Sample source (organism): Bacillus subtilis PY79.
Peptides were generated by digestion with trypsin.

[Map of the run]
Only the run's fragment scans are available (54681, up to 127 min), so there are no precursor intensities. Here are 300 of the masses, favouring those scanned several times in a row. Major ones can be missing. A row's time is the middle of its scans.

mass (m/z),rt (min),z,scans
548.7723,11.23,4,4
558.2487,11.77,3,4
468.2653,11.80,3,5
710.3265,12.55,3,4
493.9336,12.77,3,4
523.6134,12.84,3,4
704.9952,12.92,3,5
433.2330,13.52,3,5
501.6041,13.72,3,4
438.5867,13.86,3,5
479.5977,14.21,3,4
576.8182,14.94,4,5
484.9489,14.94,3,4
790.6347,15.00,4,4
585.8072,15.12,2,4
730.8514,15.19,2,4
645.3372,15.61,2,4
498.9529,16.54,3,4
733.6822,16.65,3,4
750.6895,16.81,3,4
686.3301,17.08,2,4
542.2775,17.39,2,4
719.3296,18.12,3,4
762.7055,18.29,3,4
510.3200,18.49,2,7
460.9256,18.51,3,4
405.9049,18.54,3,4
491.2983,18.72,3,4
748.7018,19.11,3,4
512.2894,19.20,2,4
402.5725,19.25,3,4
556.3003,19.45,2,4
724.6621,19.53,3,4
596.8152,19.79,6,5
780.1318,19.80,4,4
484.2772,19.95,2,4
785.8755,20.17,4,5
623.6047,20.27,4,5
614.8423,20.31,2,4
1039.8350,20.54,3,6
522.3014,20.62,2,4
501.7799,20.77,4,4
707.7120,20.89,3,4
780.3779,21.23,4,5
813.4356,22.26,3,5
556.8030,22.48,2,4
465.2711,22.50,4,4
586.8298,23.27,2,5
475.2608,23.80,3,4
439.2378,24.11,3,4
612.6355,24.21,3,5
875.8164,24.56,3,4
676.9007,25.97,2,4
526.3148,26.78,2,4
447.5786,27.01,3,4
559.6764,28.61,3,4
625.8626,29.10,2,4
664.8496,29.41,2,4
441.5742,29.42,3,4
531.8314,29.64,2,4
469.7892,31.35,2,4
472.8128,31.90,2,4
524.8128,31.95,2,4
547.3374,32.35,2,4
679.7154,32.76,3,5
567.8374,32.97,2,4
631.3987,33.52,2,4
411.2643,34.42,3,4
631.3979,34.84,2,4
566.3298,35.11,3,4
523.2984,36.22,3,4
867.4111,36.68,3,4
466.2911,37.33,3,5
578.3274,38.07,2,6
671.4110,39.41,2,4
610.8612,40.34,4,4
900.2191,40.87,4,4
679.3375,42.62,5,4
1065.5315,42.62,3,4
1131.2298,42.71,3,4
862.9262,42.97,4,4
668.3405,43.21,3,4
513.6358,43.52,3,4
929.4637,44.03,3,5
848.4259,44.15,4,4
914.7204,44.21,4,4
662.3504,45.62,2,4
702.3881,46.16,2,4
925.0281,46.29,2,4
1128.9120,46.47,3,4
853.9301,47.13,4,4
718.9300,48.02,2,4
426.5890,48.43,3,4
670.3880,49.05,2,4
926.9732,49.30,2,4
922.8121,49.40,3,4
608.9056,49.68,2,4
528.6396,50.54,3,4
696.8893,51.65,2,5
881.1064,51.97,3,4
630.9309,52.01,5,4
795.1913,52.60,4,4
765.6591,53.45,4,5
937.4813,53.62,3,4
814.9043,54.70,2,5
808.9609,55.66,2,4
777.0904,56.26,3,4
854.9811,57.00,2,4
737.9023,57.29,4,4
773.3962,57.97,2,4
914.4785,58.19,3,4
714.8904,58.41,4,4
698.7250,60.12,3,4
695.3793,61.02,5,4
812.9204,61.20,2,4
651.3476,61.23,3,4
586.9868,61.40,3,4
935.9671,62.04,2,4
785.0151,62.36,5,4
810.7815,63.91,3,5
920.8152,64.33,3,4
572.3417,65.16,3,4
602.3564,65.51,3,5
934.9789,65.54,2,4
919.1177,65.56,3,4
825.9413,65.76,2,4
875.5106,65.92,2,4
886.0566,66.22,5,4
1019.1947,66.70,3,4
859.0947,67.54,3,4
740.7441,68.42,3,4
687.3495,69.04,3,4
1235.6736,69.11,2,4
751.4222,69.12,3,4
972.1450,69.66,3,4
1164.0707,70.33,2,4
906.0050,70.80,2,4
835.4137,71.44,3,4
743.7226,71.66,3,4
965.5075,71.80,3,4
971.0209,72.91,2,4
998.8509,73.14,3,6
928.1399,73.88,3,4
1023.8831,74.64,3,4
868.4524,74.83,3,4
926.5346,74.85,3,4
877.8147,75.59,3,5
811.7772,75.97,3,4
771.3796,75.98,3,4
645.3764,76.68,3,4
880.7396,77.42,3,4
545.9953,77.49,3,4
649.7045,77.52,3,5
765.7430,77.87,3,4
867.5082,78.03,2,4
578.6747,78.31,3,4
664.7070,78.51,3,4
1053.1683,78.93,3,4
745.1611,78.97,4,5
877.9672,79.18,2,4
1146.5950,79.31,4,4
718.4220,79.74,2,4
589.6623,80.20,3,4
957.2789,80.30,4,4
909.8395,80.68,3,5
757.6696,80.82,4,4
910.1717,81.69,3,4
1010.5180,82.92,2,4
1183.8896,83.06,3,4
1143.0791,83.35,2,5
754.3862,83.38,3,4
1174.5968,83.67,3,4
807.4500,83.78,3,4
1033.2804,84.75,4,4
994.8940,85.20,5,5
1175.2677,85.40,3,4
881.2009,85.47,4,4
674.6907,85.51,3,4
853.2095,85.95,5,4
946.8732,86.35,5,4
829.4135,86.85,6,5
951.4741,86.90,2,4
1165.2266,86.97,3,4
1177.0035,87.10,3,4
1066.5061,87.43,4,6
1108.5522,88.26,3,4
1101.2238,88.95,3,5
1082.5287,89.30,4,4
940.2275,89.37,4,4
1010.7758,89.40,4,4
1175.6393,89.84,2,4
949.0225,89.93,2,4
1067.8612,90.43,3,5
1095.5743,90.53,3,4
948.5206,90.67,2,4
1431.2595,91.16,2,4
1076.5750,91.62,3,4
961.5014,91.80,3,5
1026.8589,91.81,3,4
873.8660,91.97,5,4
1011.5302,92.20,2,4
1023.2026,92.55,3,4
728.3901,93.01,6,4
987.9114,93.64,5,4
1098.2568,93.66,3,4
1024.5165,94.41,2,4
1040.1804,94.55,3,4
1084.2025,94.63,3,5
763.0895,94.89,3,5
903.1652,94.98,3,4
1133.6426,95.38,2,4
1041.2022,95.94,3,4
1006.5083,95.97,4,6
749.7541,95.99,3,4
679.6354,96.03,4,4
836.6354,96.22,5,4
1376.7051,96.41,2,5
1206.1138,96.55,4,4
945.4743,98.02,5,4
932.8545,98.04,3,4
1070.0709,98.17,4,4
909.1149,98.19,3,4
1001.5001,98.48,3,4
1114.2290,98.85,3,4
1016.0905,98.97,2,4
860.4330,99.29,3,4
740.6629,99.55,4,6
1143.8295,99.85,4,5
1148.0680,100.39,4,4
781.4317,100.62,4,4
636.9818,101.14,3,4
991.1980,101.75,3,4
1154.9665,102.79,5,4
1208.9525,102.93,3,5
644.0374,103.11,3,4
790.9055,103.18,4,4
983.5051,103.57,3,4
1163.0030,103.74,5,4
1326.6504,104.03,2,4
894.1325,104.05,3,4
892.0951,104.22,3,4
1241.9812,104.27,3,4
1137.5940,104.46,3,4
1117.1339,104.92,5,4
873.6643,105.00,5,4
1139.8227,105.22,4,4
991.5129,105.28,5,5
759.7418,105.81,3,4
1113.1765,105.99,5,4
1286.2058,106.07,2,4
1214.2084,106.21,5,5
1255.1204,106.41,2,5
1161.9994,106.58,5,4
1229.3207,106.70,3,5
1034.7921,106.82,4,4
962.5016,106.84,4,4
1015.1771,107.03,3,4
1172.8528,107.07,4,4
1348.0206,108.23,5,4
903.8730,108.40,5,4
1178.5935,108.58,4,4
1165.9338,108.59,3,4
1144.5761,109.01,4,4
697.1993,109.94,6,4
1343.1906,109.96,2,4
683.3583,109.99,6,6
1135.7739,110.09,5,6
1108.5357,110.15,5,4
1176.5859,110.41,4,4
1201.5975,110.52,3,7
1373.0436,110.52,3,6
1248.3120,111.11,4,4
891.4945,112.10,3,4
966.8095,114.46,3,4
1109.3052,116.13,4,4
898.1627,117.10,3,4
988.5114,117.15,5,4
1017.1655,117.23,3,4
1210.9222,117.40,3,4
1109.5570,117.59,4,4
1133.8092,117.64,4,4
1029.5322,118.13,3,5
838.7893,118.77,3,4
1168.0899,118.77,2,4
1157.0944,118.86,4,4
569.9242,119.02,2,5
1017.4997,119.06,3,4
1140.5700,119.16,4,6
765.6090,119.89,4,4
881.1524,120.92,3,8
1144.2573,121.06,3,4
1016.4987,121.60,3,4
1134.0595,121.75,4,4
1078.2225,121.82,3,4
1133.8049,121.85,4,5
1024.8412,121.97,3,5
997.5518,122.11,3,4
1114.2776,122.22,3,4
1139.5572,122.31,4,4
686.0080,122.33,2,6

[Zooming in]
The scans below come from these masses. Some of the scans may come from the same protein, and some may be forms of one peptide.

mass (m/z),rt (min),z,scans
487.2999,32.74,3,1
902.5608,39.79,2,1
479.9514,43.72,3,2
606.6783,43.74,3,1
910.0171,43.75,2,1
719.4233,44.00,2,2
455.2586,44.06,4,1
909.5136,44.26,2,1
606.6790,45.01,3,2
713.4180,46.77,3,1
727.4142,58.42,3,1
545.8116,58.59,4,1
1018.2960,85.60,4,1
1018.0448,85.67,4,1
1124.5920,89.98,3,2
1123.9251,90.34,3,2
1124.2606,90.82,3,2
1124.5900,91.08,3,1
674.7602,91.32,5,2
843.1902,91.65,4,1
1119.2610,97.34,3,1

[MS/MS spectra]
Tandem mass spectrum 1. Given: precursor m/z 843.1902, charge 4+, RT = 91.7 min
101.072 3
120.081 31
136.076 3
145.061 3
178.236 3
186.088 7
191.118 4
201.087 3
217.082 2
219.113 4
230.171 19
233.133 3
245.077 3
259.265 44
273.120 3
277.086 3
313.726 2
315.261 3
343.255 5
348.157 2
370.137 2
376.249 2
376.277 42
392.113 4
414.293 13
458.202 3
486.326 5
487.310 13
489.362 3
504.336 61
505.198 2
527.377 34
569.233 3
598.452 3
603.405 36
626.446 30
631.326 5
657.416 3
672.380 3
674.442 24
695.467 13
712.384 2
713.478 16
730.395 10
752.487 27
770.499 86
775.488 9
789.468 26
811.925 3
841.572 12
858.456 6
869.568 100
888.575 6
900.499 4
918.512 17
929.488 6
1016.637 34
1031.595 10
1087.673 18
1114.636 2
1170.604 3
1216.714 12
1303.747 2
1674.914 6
Assignment: (+229.16)-N(+0.98)GQTVQAGTTIAQTIDM(+15.99)DNLYITANIK(+229.16)
Confidence: fairly confident, 85%
Fragment ions:
101.072 Imm-Q
136.076 Imm-Y
230.171 intact tag
376.277 y1
489.362 y2
603.405 y3
631.326 b4
657.416 y4-NH3
674.442 y4
712.384 b5-H2O
730.395 b5
775.488 y5
858.456 b6
888.575 y6
929.488 b7
1170.604 b10-H2O

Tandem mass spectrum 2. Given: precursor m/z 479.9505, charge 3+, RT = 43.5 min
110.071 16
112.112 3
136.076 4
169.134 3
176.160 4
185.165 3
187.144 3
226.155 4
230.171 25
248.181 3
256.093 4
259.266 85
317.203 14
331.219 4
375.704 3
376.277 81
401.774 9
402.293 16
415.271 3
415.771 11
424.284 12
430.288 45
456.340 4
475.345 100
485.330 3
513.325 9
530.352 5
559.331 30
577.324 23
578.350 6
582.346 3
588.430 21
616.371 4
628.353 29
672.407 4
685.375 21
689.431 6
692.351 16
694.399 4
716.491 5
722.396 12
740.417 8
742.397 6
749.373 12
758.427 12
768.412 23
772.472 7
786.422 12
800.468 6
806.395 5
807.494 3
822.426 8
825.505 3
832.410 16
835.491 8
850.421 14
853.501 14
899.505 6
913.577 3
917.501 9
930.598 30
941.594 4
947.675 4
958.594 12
Assignment: (+229.16)-SIM(+15.99)DGTIVK(+229.16)
Confidence: confident, 99%
Fragment ions:
230.171 intact tag
317.203 b1
376.277 y1
402.293 a2
430.288 b2
475.345 y2
513.325 b3-CH4SO
577.324 b3
588.430 y3
628.353 b4-CH4SO
685.375 b5-CH4SO
692.351 b4
749.373 b5
786.422 b6-CH4SO
822.426 a6
832.410 b6-H2O
850.421 b6
899.505 b7-CH4SO

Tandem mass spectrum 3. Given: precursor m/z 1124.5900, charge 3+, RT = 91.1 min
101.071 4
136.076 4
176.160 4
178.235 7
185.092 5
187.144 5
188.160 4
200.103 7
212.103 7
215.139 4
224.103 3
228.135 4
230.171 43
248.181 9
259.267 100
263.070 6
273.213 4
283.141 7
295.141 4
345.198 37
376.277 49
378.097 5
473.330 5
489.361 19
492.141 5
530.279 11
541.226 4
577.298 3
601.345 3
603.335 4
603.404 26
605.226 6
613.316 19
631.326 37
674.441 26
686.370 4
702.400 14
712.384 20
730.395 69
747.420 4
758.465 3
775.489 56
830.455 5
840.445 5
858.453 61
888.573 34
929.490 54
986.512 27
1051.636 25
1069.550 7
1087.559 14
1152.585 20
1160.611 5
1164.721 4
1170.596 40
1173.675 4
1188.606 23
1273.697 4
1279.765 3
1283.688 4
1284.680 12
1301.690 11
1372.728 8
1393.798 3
Assignment: (+229.16)-N(+0.98)GQTVQAGTTIAQTIDM(+15.99)DNLYITANIK(+229.16) picked at isotope +2
Confidence: fairly confident, 90%
Fragment ions:
101.071 Imm-Q
136.076 Imm-Y
187.144 internal TI-CO
200.103 internal QA
215.139 internal TI
228.135 internal VQ
230.171 intact tag
263.070 internal DM(+15.99)
345.198 b1
376.277 y1
378.097 internal DM(+15.99)D
489.361 y2
492.141 internal DM(+15.99)DN
530.279 b3
603.335 a4
603.404 y3
613.316 b4-H2O
631.326 b4
674.441 y4
702.400 a5
712.384 b5-H2O
730.395 b5
758.465 y5-NH3
775.489 y5
830.455 a6
840.445 b6-H2O
858.453 b6
888.573 y6
929.490 b7
986.512 b8
1051.636 y7
1069.550 b9-H2O
1087.559 b9
1160.611 a10
1164.721 y8
1170.596 b10-H2O
1188.606 b10
1273.697 a11
1283.688 b11-H2O
1301.690 b11
1372.728 b12
1393.798 y10

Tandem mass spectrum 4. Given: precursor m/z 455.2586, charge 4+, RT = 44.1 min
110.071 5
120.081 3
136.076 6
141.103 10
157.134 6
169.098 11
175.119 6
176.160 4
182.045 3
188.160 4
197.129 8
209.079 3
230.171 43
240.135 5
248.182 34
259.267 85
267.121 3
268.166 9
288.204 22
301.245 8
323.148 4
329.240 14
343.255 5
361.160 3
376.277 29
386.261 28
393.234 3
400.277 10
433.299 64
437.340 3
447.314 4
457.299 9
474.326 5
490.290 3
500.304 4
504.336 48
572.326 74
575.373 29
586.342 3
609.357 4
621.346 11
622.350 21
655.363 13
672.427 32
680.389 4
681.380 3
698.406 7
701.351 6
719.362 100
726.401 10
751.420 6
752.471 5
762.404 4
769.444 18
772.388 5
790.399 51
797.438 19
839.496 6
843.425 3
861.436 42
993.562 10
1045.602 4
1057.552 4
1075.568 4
Assignment: (+229.16)-VAGDM(+15.99)AAITAPAAGK(+229.16)
Confidence: confident, 99%
Fragment ions:
141.103 internal AP-CO
169.098 internal AP
230.171 intact tag
240.135 internal APA
301.245 a1
329.240 b1
376.277 y1
400.277 b2
433.299 y2
457.299 b3
504.336 y3
572.326 b4
575.373 y4
655.363 b5-CH4SO
672.427 y5
701.351 b5-H2O
719.362 b5
726.401 b6-CH4SO
762.404 a6
772.388 b6-H2O
790.399 b6
797.438 b7-CH4SO
843.425 b7-H2O
861.436 b7
1057.552 b9-H2O
1075.568 b9

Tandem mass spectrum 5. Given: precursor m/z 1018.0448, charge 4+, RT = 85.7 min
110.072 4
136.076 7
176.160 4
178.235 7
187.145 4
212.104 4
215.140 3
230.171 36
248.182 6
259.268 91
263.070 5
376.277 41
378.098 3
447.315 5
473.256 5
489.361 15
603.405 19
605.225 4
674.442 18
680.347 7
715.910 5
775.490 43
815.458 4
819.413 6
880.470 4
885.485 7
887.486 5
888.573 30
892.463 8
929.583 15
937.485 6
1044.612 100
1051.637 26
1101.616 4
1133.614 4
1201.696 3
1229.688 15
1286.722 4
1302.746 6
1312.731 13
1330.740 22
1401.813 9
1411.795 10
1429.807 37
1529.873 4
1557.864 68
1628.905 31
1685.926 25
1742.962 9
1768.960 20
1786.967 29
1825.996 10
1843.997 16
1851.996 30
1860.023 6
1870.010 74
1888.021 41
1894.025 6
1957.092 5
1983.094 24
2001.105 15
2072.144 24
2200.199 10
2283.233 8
Against scan 1, the neutral mass is about 699.42 Da heavier. Shared peaks include scan 1's y1, y2, y3, y4, y5 and y6. Moved by the same mass: that scan's b4 to 1330.740 (b8 here), b5 to 1429.807 (b9 here), b6 to 1557.864 (b10 here), b7 to 1628.905 (b11 here).
Assignment: (+229.16)-NEVK(+229.16)N(+0.98)GQTVQAGTTIAQTIDM(+15.99)DNLYITANIK(+229.16)
Confidence: confident, 98%
Fragment ions:
136.076 Imm-Y
187.145 internal TI-CO
215.140 internal TI
230.171 intact tag
263.070 internal DM(+15.99)
376.277 y1
378.098 internal DM(+15.99)D
473.256 b2
489.361 y2
603.405 y3
674.442 y4
775.490 y5
885.485 b13-NH3²⁺
888.573 y6
929.583 b4
1044.612 b5
1051.637 y7
1201.696 a7
1229.688 b7
1302.746 a8
1312.731 b8-H2O
1330.740 b8
1401.813 a9
1411.795 b9-H2O
1429.807 b9
1529.873 a10
1557.864 b10
1628.905 b11
1685.926 b12
1786.967 b13
1860.023 a14
1888.021 b14
1983.094 b15-H2O
2001.105 b15
2072.144 b16
2200.199 b17
2283.233 y18

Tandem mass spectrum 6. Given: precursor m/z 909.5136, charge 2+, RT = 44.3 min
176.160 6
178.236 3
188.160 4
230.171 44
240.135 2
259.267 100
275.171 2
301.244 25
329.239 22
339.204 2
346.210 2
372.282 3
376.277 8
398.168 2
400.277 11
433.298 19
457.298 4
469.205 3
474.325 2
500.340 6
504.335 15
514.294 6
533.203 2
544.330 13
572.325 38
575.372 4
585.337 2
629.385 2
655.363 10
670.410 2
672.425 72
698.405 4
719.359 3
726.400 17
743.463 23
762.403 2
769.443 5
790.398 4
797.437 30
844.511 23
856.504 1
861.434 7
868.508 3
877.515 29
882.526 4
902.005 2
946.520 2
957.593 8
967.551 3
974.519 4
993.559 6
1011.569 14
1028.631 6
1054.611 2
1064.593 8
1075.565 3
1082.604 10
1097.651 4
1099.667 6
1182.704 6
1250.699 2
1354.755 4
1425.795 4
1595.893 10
The same neutral mass as scan 4, at another charge and at about the same time. Recurring here: that scan's b6, b7, b9, y1, y2, y3, y4 and y5.
Assignment: (+229.16)-VAGDM(+15.99)AAITAPAAGK(+229.16)
Confidence: confident, 99%
Fragment ions:
230.171 intact tag
240.135 internal APA
301.244 a1
329.239 b1
372.282 a2
376.277 y1
400.277 b2
433.298 y2
457.298 b3
504.335 y3
544.330 a4
572.325 b4
575.372 y4
655.363 b5-CH4SO
672.425 y5
719.359 b5
726.400 b6-CH4SO
743.463 y6
762.403 a6
790.398 b6
797.437 b7-CH4SO
844.511 y7
861.434 b7
877.515 prec-CH4SO²⁺
946.520 a8
957.593 y8
974.519 b8
1011.569 b9-CH4SO
1028.631 y9
1075.565 b9
1082.604 b10-CH4SO
1099.667 y10
1182.704 y11-CH4SO
1250.699 b12-CH4SO
1354.755 y13-CH4SO
1425.795 y14-CH4SO

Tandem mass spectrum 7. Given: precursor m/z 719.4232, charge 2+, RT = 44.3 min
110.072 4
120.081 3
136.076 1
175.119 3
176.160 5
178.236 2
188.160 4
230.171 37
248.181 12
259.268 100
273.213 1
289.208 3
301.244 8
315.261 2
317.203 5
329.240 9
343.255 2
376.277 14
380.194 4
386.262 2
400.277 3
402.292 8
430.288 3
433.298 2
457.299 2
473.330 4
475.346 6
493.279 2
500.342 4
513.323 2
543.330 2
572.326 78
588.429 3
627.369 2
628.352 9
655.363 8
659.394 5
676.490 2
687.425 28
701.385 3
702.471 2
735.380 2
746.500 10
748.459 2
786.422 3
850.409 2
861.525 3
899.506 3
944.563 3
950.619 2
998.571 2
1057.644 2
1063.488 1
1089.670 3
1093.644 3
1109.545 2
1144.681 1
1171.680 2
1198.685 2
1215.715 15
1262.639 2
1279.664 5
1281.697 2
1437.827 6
Same neutral mass as scan 2, at another charge. Recurring here: that scan's b1, b2, y1, y2 and y3.
Assignment: (+229.16)-SIM(+15.99)DGTIVK(+229.16)
Confidence: fairly confident, 90%
Fragment ions:
230.171 intact tag
289.208 a1
317.203 b1
376.277 y1
402.292 a2
430.288 b2
475.346 y2
513.323 b3-CH4SO
588.429 y3
628.352 b4-CH4SO
687.425 prec-CH4SO²⁺
746.500 y5
786.422 b6-CH4SO
861.525 y6
899.506 b7-CH4SO
944.563 y7-CH4SO
998.571 b8-CH4SO
1057.644 y8-CH4SO

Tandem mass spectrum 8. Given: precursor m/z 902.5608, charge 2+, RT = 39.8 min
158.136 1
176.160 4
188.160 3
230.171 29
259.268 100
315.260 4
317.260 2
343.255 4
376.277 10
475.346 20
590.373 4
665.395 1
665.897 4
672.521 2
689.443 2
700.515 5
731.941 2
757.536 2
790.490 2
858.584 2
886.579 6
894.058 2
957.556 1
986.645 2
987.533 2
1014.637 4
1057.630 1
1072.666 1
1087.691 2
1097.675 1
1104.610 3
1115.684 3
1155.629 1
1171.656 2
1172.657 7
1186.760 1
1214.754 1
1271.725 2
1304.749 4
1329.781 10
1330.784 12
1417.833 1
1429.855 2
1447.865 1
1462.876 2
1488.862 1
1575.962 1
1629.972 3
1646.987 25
Assignment: (+229.16)-IK(+229.16)GEQTVDVK(+229.16)
Confidence: confident, 99%
Fragment ions:
230.171 intact tag
315.260 a1
343.255 b1
376.277 y1
475.346 y2
590.373 y3
665.395 b8²⁺
672.521 a2
689.443 y4
700.515 b2
757.536 b3
790.490 y5
858.584 a4
886.579 b4
894.058 prec-NH3²⁺
986.645 a5
1014.637 b5
1087.691 a6
1097.675 b6-H2O
1104.610 y8
1115.684 b6
1186.760 a7
1214.754 b7
1329.781 b8
1330.784 b8 13C

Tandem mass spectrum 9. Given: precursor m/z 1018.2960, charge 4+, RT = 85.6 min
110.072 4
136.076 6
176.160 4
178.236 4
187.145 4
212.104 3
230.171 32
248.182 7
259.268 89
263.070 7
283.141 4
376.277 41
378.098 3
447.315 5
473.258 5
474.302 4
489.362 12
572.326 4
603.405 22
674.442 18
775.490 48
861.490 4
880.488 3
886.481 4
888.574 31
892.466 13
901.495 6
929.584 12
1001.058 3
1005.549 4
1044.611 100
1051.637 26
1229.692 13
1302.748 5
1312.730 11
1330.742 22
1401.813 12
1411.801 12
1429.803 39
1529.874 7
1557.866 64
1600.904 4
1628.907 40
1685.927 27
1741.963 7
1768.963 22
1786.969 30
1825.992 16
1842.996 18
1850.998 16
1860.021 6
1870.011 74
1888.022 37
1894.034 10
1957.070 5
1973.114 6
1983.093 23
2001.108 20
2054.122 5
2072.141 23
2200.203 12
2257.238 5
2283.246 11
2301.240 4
Relative to scan 5, this peptide measures about 1.00 Da heavier. Recurring here: that scan's b17, y1, y2, y3, y4, y5, y6 and y7.
Assignment: (+229.16)-NEVK(+229.16)N(+0.98)GQTVQAGTTIAQTIDM(+15.99)DN(+0.98)LYITANIK(+229.16)
Confidence: fairly confident, 85%
Not ruled out: (+229.16)-NEVK(+229.16)N(+0.98)GQTVQAGTTIAQTIDM(+15.99)DNLYITANIK(+229.16) picked at isotope +1 - doubtful, 15%
Fragment ions, taking the likeliest candidate:
136.076 Imm-Y
230.171 intact tag
263.070 internal DM(+15.99)
376.277 y1
378.098 internal DM(+15.99)D
473.258 b2
489.362 y2
572.326 b3
603.405 y3
674.442 y4
775.490 y5
888.574 y6
929.584 b4
1001.058 b15²⁺
1044.611 b5
1051.637 y7
1229.692 b7
1302.748 a8
1312.730 b8-H2O
1330.742 b8
1401.813 a9
1411.801 b9-H2O
1429.803 b9
1529.874 a10
1557.866 b10
1600.904 a11
1628.907 b11
1685.927 b12
1768.963 b13-H2O
1786.969 b13
1860.021 a14
1870.011 b14-H2O
1888.022 b14
1973.114 a15
1983.093 b15-H2O
2001.108 b15
2054.122 b16-H2O
2072.141 b16
2200.203 b17
2283.246 b18-H2O
2301.240 b18

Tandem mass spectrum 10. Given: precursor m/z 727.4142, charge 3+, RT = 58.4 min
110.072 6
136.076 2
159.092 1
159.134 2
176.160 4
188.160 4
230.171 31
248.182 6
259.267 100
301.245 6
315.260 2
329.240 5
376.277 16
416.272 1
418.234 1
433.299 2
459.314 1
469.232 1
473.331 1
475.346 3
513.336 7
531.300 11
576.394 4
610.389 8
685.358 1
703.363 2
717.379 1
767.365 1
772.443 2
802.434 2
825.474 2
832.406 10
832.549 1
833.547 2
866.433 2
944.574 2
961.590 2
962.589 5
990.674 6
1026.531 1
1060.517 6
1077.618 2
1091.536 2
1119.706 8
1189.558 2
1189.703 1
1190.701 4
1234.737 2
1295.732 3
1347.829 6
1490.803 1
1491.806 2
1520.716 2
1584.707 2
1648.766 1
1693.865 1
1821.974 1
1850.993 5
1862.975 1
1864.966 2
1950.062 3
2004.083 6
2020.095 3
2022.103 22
Assignment: (+229.16)-VSDWDLDEGK(+229.16)TVK(+229.16) picked at isotope +1
Confidence: confident, 99%
Fragment ions:
159.092 Imm-W
230.171 intact tag
301.245 a1
329.240 b1
376.277 y1
416.272 b2
475.346 y2
531.300 b3
576.394 y3
717.379 b4
832.406 b5
990.674 y5
1060.517 b7
1189.558 b8
1234.737 y7
1347.829 y8
1850.993 y12

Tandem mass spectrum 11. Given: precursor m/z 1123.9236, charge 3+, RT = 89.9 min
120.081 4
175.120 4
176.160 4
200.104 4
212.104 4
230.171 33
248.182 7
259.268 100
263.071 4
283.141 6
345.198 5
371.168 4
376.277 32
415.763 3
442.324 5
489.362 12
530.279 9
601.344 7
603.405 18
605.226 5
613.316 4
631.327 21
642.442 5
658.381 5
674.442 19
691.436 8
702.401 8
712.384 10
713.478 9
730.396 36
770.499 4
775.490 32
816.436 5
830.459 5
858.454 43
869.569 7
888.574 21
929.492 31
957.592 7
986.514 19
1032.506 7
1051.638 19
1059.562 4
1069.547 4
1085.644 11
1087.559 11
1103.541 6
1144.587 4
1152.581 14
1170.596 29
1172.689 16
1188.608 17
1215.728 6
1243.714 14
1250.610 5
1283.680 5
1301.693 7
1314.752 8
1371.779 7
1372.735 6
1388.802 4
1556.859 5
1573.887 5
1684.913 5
Same neutral mass as scan 1, in a different charge state, but 2 min earlier. Recurring here: scan 1's b6, b7, y1, y2, y3, y4, y5 and y6.
Assignment: (+229.16)-N(+0.98)GQTVQAGTTIAQTIDM(+15.99)DNLYITANIK(+229.16)
Confidence: confident, 99%
Fragment ions:
200.104 internal QA
230.171 intact tag
263.071 internal DM(+15.99)
345.198 b1
376.277 y1
489.362 y2
530.279 b3
603.405 y3
613.316 b4-H2O
631.327 b4
674.442 y4
702.401 a5
712.384 b5-H2O
730.396 b5
775.490 y5
830.459 a6
858.454 b6
888.574 y6
929.492 b7
986.514 b8
1051.638 y7
1059.562 a9
1069.547 b9-H2O
1087.559 b9
1170.596 b10-H2O
1188.608 b10
1283.680 b11-H2O
1301.693 b11
1372.735 b12

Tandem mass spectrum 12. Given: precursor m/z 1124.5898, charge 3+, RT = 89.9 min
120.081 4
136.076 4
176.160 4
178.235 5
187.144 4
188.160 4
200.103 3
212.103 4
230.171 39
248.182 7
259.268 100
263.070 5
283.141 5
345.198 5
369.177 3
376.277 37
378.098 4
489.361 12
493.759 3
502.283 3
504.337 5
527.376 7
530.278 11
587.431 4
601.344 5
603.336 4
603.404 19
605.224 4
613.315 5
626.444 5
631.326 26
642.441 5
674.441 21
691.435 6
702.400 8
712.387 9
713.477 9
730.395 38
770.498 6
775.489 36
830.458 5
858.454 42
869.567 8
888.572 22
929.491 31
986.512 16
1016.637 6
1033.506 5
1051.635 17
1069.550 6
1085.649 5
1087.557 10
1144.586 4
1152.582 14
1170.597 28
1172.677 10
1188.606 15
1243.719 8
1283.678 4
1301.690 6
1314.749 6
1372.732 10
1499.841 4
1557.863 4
Assignment: (+229.16)-N(+0.98)GQTVQAGTTIAQTIDM(+15.99)DNLYITANIK(+229.16) picked at isotope +2
Confidence: fairly confident, 90%
Fragment ions:
136.076 Imm-Y
200.103 internal QA
230.171 intact tag
263.070 internal DM(+15.99)
345.198 b1
376.277 y1
378.098 internal DM(+15.99)D
489.361 y2
502.283 a3
530.278 b3
603.404 y3
613.315 b4-H2O
631.326 b4
674.441 y4
702.400 a5
712.387 b5-H2O
730.395 b5
775.489 y5
830.458 a6
858.454 b6
888.572 y6
929.491 b7
986.512 b8
1051.635 y7
1069.550 b9-H2O
1087.557 b9
1170.597 b10-H2O
1188.606 b10
1283.678 b11-H2O
1301.690 b11
1372.732 b12

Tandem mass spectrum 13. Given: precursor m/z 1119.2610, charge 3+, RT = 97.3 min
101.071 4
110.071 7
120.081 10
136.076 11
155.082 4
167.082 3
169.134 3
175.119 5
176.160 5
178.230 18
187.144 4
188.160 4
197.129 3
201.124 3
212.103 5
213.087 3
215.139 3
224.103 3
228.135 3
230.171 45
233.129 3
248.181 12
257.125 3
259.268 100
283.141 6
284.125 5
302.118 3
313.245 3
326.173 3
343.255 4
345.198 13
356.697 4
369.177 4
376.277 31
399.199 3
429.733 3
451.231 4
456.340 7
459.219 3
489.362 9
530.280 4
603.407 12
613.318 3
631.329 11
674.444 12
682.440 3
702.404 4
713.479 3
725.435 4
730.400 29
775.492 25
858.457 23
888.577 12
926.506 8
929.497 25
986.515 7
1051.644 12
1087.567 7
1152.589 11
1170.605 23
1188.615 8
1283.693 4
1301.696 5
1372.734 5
Assignment: (+229.16)-N(+0.98)GQTVQAGTTIAQTIDMDNLYITANIK(+229.16) picked at isotope +2
Confidence: fairly confident, 90%
Fragment ions:
101.071 Imm-Q
136.076 Imm-Y
187.144 internal TI-CO
197.129 internal TI-H2O
201.124 internal TV
215.139 internal TI
228.135 internal VQ
230.171 intact tag
257.125 internal QAG
345.198 b1
376.277 y1
489.362 y2
530.280 b3
603.407 y3
613.318 b4-H2O
631.329 b4
674.444 y4
702.404 a5
730.400 b5
775.492 y5
858.457 b6
888.577 y6
929.497 b7
986.515 b8
1051.644 y7
1087.567 b9
1170.605 b10-H2O
1188.615 b10
1283.693 b11-H2O
1301.696 b11
1372.734 b12

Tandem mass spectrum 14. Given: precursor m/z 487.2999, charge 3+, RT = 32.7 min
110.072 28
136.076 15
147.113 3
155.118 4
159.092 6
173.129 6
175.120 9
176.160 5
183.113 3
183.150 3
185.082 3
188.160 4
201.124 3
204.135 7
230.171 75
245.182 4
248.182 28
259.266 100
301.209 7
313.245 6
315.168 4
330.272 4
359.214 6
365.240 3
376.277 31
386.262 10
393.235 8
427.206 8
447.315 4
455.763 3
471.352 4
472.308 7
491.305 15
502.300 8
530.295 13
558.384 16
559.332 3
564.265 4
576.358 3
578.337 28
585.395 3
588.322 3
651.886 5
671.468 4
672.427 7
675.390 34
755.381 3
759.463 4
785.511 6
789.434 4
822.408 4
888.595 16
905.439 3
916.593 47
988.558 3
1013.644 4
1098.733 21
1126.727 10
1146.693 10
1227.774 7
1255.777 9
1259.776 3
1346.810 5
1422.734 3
Assignment: ISIK(+229.16)NPSDK(+229.16)
Confidence: confident, 99%
Fragment ions:
173.129 a2
183.113 b2-H2O
201.124 b2
230.171 intact tag
376.277 y1
491.305 y2
558.384 internal SIK(+229.16)
578.337 y3
585.395 internal IK(+229.16)N
671.468 b4
672.427 internal SIK(+229.16)N
675.390 y4
785.511 b5
789.434 y5
1146.693 y6
1259.776 y7
1346.810 y8

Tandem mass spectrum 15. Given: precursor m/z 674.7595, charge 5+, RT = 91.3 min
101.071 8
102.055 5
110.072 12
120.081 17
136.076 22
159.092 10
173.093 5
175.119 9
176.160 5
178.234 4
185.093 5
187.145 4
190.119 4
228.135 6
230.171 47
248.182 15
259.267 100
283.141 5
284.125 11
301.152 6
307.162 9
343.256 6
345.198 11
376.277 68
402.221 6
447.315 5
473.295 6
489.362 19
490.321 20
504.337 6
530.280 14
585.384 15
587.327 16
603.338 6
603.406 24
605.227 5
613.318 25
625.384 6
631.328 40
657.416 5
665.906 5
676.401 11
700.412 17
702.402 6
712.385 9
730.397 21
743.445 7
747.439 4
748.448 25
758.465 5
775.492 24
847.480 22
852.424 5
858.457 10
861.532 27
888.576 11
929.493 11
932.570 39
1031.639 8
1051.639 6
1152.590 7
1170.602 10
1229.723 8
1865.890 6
The same neutral mass as scan 11, at another charge. The peaks in common include that scan's b6, b7, y1, y2, y3, y5, y6 and y7.
Assignment: (+229.16)-N(+0.98)GQTVQAGTTIAQTIDM(+15.99)DNLYITANIK(+229.16)
Confidence: confident, 99%
Fragment ions:
101.071 Imm-Q
136.076 Imm-Y
230.171 intact tag
283.141 internal AQT-H2O
301.152 internal AQT
345.198 b1
376.277 y1
402.221 b2
489.362 y2
530.280 b3
603.406 y3
613.318 b4-H2O
631.328 b4
657.416 y4-NH3
702.402 a5
712.385 b5-H2O
730.397 b5
758.465 y5-NH3
775.492 y5
858.457 b6
888.576 y6
929.493 b7
1051.639 y7
1170.602 b10-H2O

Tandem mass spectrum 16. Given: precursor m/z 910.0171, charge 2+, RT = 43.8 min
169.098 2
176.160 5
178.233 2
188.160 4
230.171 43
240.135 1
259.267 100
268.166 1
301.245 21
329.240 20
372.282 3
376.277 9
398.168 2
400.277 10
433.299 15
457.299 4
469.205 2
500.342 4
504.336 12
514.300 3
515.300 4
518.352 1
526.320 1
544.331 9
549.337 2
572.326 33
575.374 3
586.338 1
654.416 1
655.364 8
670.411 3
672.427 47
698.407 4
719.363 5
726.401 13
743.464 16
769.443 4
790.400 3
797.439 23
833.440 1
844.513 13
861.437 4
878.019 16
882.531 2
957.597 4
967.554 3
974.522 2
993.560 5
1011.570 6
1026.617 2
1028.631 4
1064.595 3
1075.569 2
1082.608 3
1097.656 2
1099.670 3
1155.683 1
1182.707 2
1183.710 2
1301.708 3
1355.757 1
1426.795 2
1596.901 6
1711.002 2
Assignment: (+229.16)-VAGDM(+15.99)AAITAPAAGK(+229.16) picked at isotope +1
Confidence: confident, 99%
Fragment ions:
169.098 internal AP
230.171 intact tag
240.135 internal APA
301.245 a1
329.240 b1
372.282 a2
376.277 y1
400.277 b2
433.299 y2
457.299 b3
504.336 y3
544.331 a4
572.326 b4
575.374 y4
655.364 b5-CH4SO
672.427 y5
719.363 b5
726.401 b6-CH4SO
743.464 y6
790.400 b6
797.439 b7-CH4SO
833.440 a7
844.513 y7
861.437 b7
957.597 y8
974.522 b8
1011.570 b9-CH4SO
1028.631 y9
1075.569 b9
1082.608 b10-CH4SO
1099.670 y10
1182.707 y11-CH4SO
1183.710 y11-CH4SO 13C

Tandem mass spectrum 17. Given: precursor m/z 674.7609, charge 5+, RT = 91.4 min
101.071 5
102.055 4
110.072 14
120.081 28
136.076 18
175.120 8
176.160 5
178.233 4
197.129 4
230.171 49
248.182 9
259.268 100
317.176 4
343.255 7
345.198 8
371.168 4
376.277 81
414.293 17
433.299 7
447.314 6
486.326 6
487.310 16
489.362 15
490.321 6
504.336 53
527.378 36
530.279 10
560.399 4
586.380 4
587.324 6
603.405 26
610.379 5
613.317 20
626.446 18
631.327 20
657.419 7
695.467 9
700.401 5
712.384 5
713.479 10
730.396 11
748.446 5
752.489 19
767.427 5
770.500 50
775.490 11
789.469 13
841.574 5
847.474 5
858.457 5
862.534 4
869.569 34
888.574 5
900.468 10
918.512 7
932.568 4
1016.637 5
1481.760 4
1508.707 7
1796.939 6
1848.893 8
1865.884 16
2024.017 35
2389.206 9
The same precursor as scan 15 and at about the same time. The peaks in common include scan 15's b4, b5, b6, y1, y2, y3, y5 and y6.
Assignment: (+229.16)-N(+0.98)GQTVQAGTTIAQTIDM(+15.99)DNLYITANIK(+229.16)
Confidence: fairly confident, 90%
Fragment ions:
101.071 Imm-Q
136.076 Imm-Y
230.171 intact tag
345.198 b1
376.277 y1
489.362 y2
530.279 b3
586.380 y3-NH3
603.405 y3
613.317 b4-H2O
631.327 b4
657.419 y4-NH3
712.384 b5-H2O
730.396 b5
775.490 y5
858.457 b6
888.574 y6

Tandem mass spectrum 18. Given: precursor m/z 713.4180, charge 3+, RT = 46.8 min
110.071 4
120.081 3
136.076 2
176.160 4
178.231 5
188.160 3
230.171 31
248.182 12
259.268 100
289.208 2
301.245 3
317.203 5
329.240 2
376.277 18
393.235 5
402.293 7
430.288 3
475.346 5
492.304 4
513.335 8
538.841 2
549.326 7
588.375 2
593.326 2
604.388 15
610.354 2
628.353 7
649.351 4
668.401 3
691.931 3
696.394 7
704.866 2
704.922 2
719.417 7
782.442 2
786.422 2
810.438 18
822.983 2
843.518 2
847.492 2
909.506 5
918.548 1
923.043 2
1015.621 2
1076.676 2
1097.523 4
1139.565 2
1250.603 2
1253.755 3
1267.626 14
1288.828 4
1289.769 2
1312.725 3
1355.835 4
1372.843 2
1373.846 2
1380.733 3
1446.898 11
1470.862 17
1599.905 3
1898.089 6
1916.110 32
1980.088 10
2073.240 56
Compared with scan 7, the neutral mass is about 700.40 Da heavier. Shared peaks include that scan's b1, b2, y1 and y2. Shifted by that mass: scan 7's y3 to 1288.828 (y7 here), y5 to 1446.898 (y9 here).
Assignment: (+229.16)-SIM(+15.99)DGTIVK(+229.16)N(+0.98)EVK(+229.16)
Confidence: confident, 99%
Fragment ions:
230.171 intact tag
289.208 a1
317.203 b1
376.277 y1
402.293 a2
430.288 b2
475.346 y2
538.841 y5²⁺
549.326 a3
588.375 y6²⁺
604.388 y3
628.353 b4-CH4SO
719.417 y4
786.422 b6-CH4SO
1076.676 y5
1288.828 y7
1355.835 b9-CH4SO
1372.843 y8-NH3
1373.846 y8-NH3 13C
1446.898 y9
1470.862 b10-CH4SO
1599.905 b11-CH4SO

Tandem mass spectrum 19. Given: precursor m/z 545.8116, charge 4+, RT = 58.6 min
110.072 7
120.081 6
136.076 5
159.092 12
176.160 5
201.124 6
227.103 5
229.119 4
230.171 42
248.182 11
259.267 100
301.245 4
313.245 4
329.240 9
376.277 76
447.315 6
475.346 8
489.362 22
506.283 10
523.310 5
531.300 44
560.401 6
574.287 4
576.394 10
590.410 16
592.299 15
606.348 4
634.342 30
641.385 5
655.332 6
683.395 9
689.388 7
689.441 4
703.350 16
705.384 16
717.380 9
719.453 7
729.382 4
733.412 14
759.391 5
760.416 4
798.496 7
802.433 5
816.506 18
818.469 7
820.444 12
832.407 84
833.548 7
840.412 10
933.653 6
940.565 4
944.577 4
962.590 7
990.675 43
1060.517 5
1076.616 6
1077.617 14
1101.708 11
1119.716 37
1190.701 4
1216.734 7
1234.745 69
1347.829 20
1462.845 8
Assignment: (+229.16)-VSDWDLDEGK(+229.16)TVK(+229.16) picked at isotope +1
Confidence: confident, 99%
Fragment ions:
159.092 Imm-W
201.124 internal TV
229.119 internal DL
230.171 intact tag
301.245 a1
329.240 b1
376.277 y1
475.346 y2
531.300 b3
576.394 y3
689.388 a4
717.380 b4
802.433 b10²⁺
832.407 b5
933.653 y4
990.675 y5
1060.517 b7
1101.708 y6-H2O
1119.716 y6
1216.734 y7-H2O
1234.745 y7
1347.829 y8
1462.845 y9

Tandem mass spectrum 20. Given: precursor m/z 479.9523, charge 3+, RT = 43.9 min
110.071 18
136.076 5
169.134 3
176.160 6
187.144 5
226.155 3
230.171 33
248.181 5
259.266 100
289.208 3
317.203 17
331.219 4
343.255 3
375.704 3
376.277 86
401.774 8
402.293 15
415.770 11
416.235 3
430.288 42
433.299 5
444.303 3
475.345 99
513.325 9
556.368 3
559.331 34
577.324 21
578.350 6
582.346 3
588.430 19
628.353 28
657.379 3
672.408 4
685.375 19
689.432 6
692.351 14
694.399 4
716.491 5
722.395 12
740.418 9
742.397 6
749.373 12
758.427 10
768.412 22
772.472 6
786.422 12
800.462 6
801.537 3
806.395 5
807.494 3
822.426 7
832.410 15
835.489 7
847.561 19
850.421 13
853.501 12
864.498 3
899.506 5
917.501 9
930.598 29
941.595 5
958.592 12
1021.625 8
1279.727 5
The same neutral mass as scan 7, in a different charge state and at about the same time. Shared peaks include scan 7's b1, b2, y1, y2 and y3.
Assignment: (+229.16)-SIM(+15.99)DGTIVK(+229.16)
Confidence: confident, 99%
Fragment ions:
230.171 intact tag
289.208 a1
317.203 b1
376.277 y1
402.293 a2
430.288 b2
475.345 y2
513.325 b3-CH4SO
577.324 b3
588.430 y3
628.353 b4-CH4SO
685.375 b5-CH4SO
692.351 b4
749.373 b5
786.422 b6-CH4SO
822.426 a6
832.410 b6-H2O
850.421 b6
899.506 b7-CH4SO

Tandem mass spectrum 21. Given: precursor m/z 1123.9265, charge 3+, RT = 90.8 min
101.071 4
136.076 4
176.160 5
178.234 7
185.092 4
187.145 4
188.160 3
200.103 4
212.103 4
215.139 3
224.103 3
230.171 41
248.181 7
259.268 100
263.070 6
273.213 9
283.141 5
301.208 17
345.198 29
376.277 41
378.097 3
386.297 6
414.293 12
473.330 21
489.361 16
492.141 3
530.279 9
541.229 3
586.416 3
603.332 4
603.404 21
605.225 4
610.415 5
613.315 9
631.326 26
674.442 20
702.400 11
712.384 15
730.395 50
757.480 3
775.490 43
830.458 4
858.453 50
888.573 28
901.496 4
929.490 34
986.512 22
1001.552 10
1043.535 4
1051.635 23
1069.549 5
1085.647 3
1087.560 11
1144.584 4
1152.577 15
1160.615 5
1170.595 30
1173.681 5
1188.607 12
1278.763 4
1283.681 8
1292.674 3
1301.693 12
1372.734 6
The same neutral mass as scan 15, in a different charge state and at about the same time. The peaks in common include scan 15's b6, b7, y1, y2, y3, y5, y6 and y7.
Assignment: (+229.16)-N(+0.98)GQTVQAGTTIAQTIDM(+15.99)DNLYITANIK(+229.16)
Confidence: confident, 99%
Fragment ions:
101.071 Imm-Q
136.076 Imm-Y
187.145 internal TI-CO
200.103 internal QA
215.139 internal TI
230.171 intact tag
263.070 internal DM(+15.99)
345.198 b1
376.277 y1
378.097 internal DM(+15.99)D
489.361 y2
492.141 internal DM(+15.99)DN
530.279 b3
603.332 a4
603.404 y3
613.315 b4-H2O
631.326 b4
674.442 y4
702.400 a5
712.384 b5-H2O
730.395 b5
757.480 y5-H2O
775.490 y5
830.458 a6
858.453 b6
888.573 y6
901.496 a7
929.490 b7
986.512 b8
1051.635 y7
1069.549 b9-H2O
1087.560 b9
1160.615 a10
1170.595 b10-H2O
1188.607 b10
1278.763 y9
1283.681 b11-H2O
1301.693 b11
1372.734 b12

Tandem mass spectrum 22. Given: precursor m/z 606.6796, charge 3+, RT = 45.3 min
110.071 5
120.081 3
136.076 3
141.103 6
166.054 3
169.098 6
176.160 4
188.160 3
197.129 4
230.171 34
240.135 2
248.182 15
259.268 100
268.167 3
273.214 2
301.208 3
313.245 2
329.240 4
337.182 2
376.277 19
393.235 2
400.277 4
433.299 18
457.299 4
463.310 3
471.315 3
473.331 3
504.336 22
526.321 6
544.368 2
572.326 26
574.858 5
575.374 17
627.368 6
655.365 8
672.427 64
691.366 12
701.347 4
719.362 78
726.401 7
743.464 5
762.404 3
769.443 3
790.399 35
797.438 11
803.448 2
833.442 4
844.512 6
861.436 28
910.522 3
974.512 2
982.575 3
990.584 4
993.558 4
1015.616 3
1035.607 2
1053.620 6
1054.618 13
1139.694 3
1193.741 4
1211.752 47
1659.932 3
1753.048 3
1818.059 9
Same neutral mass as scan 6, in a different charge state. The peaks in common include scan 6's b7, y1, y2, y3, y4, y5, y6 and y7.
Assignment: (+229.16)-VAGDM(+15.99)AAITAPAAGK(+229.16)
Confidence: confident, 99%
Fragment ions:
141.103 internal AP-CO
169.098 internal AP
230.171 intact tag
240.135 internal APA
329.240 b1
376.277 y1
400.277 b2
433.299 y2
457.299 b3
504.336 y3
572.326 b4
575.374 y4
655.365 b5-CH4SO
672.427 y5
691.366 a5
701.347 b5-H2O
719.362 b5
726.401 b6-CH4SO
743.464 y6
762.404 a6
790.399 b6
797.438 b7-CH4SO
833.442 a7
844.512 y7
861.436 b7
910.522 b8-CH4SO

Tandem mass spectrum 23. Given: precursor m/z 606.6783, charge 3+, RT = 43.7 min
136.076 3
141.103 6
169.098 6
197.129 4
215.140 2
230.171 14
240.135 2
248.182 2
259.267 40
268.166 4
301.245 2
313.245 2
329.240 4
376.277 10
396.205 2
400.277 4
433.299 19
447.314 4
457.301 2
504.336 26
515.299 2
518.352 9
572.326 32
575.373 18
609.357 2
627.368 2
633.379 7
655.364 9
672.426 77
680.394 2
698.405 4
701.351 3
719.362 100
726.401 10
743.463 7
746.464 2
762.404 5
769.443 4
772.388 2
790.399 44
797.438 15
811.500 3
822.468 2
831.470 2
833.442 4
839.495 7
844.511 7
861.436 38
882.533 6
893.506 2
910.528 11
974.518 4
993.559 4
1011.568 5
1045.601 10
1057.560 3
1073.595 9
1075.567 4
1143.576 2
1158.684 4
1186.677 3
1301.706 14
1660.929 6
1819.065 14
Same neutral mass as scan 6, at another charge. Recurring here: that scan's b9, y1, y2, y3, y4, y5, y6 and y7.
Assignment: (+229.16)-VAGDM(+15.99)AAITAPAAGK(+229.16)
Confidence: confident, 99%
Fragment ions:
141.103 internal AP-CO
169.098 internal AP
197.129 internal IT-H2O
215.140 internal IT
230.171 intact tag
240.135 internal APA
301.245 a1
329.240 b1
376.277 y1
400.277 b2
433.299 y2
457.301 b3
504.336 y3
572.326 b4
575.373 y4
655.364 b5-CH4SO
672.426 y5
701.351 b5-H2O
719.362 b5
726.401 b6-CH4SO
743.463 y6
762.404 a6
772.388 b6-H2O
790.399 b6
797.438 b7-CH4SO
833.442 a7
844.511 y7
861.436 b7
910.528 b8-CH4SO
974.518 b8
1011.568 b9-CH4SO
1057.560 b9-H2O
1075.567 b9

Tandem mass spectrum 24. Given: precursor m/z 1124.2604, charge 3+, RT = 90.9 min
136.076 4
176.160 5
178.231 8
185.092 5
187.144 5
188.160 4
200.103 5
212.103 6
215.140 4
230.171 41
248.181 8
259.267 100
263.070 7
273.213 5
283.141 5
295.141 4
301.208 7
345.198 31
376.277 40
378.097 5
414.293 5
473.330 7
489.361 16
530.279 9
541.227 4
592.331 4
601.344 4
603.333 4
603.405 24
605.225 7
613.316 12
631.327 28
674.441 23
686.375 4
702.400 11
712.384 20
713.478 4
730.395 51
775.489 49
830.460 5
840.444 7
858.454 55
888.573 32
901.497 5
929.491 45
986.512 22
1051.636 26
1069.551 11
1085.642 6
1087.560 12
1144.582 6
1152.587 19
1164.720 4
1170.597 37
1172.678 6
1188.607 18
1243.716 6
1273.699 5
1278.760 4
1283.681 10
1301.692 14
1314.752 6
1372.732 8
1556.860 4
Assignment: (+229.16)-N(+0.98)GQTVQAGTTIAQTIDM(+15.99)DNLYITANIK(+229.16) picked at isotope +1
Confidence: fairly confident, 90%
Fragment ions:
136.076 Imm-Y
187.144 internal TI-CO
200.103 internal QA
215.140 internal TI
230.171 intact tag
263.070 internal DM(+15.99)
345.198 b1
376.277 y1
378.097 internal DM(+15.99)D
489.361 y2
530.279 b3
603.333 a4
603.405 y3
613.316 b4-H2O
631.327 b4
674.441 y4
702.400 a5
712.384 b5-H2O
730.395 b5
775.489 y5
830.460 a6
840.444 b6-H2O
858.454 b6
888.573 y6
901.497 a7
929.491 b7
986.512 b8
1051.636 y7
1069.551 b9-H2O
1087.560 b9
1164.720 y8
1170.597 b10-H2O
1188.607 b10
1273.699 a11
1278.760 y9
1283.681 b11-H2O
1301.692 b11
1372.732 b12

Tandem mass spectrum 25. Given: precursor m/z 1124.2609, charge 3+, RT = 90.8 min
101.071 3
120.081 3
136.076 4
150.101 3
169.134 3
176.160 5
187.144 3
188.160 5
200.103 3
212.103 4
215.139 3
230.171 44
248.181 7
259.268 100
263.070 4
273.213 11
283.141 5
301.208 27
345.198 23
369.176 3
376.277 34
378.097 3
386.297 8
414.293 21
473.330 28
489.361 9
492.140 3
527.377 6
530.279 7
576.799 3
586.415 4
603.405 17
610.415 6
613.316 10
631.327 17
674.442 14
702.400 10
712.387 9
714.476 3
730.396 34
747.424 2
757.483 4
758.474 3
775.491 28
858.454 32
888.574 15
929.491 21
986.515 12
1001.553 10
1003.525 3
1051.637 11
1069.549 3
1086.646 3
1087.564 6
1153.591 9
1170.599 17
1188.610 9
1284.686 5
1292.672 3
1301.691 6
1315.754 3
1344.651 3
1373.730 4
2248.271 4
Assignment: (+229.16)-N(+0.98)GQTVQAGTTIAQTIDM(+15.99)DNLYITANIK(+229.16) picked at isotope +1
Confidence: fairly confident, 85%
Fragment ions:
101.071 Imm-Q
136.076 Imm-Y
187.144 internal TI-CO
200.103 internal QA
215.139 internal TI
230.171 intact tag
263.070 internal DM(+15.99)
345.198 b1
376.277 y1
378.097 internal DM(+15.99)D
489.361 y2
492.140 internal DM(+15.99)DN
530.279 b3
603.405 y3
613.316 b4-H2O
631.327 b4
674.442 y4
702.400 a5
712.387 b5-H2O
730.396 b5
757.483 y5-H2O
775.491 y5
858.454 b6
888.574 y6
929.491 b7
986.515 b8
1051.637 y7
1069.549 b9-H2O
1087.564 b9
1170.599 b10-H2O
1188.610 b10
1301.691 b11

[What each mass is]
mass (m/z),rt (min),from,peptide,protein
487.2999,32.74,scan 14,ISIK(+229.16)NPSDK(+229.16),yhbJ
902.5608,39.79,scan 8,(+229.16)-IK(+229.16)GEQTVDVK(+229.16),yhbJ
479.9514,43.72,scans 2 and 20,(+229.16)-SIM(+15.99)DGTIVK(+229.16),yhbJ
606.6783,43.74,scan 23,(+229.16)-VAGDM(+15.99)AAITAPAAGK(+229.16),yhbJ
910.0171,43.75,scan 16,(+229.16)-VAGDM(+15.99)AAITAPAAGK(+229.16) picked at isotope +1,yhbJ
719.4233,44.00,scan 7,(+229.16)-SIM(+15.99)DGTIVK(+229.16),yhbJ
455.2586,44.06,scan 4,(+229.16)-VAGDM(+15.99)AAITAPAAGK(+229.16),yhbJ
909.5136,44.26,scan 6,(+229.16)-VAGDM(+15.99)AAITAPAAGK(+229.16),yhbJ
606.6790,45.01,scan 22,(+229.16)-VAGDM(+15.99)AAITAPAAGK(+229.16),yhbJ
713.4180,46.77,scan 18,(+229.16)-SIM(+15.99)DGTIVK(+229.16)N(+0.98)EVK(+229.16),yhbJ
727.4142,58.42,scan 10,(+229.16)-VSDWDLDEGK(+229.16)TVK(+229.16) picked at isotope +1,yhbJ
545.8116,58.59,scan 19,(+229.16)-VSDWDLDEGK(+229.16)TVK(+229.16) picked at isotope +1,yhbJ
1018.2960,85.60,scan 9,(+229.16)-NEVK(+229.16)N(+0.98)GQTVQAGTTIAQTIDM(+15.99)DN(+0.98)LYITANIK(+229.16) (modification uncertain),yhbJ
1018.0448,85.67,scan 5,(+229.16)-NEVK(+229.16)N(+0.98)GQTVQAGTTIAQTIDM(+15.99)DNLYITANIK(+229.16),yhbJ
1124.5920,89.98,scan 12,(+229.16)-N(+0.98)GQTVQAGTTIAQTIDM(+15.99)DNLYITANIK(+229.16) picked at isotope +2,yhbJ
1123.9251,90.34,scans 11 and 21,(+229.16)-N(+0.98)GQTVQAGTTIAQTIDM(+15.99)DNLYITANIK(+229.16),yhbJ
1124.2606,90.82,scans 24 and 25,(+229.16)-N(+0.98)GQTVQAGTTIAQTIDM(+15.99)DNLYITANIK(+229.16) picked at isotope +1,yhbJ
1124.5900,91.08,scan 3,(+229.16)-N(+0.98)GQTVQAGTTIAQTIDM(+15.99)DNLYITANIK(+229.16) picked at isotope +2,yhbJ
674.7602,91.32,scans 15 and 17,(+229.16)-N(+0.98)GQTVQAGTTIAQTIDM(+15.99)DNLYITANIK(+229.16),yhbJ
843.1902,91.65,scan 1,(+229.16)-N(+0.98)GQTVQAGTTIAQTIDM(+15.99)DNLYITANIK(+229.16),yhbJ
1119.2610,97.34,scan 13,(+229.16)-N(+0.98)GQTVQAGTTIAQTIDMDNLYITANIK(+229.16) picked at isotope +2,yhbJ

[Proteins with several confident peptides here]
- Scans 1, 2, 3, 4, 5, 6, 7, 8, 9, 10, 11, 12, 13, 14, 15, 16, 17, 18, 19, 20, 21, 22, 23, 24 and 25: 8 peptides of Putative efflux system component YhbJ (yhbJ, O31593). These scans cover residues 53-80, 88-137 and 200-208 of its 221 residues.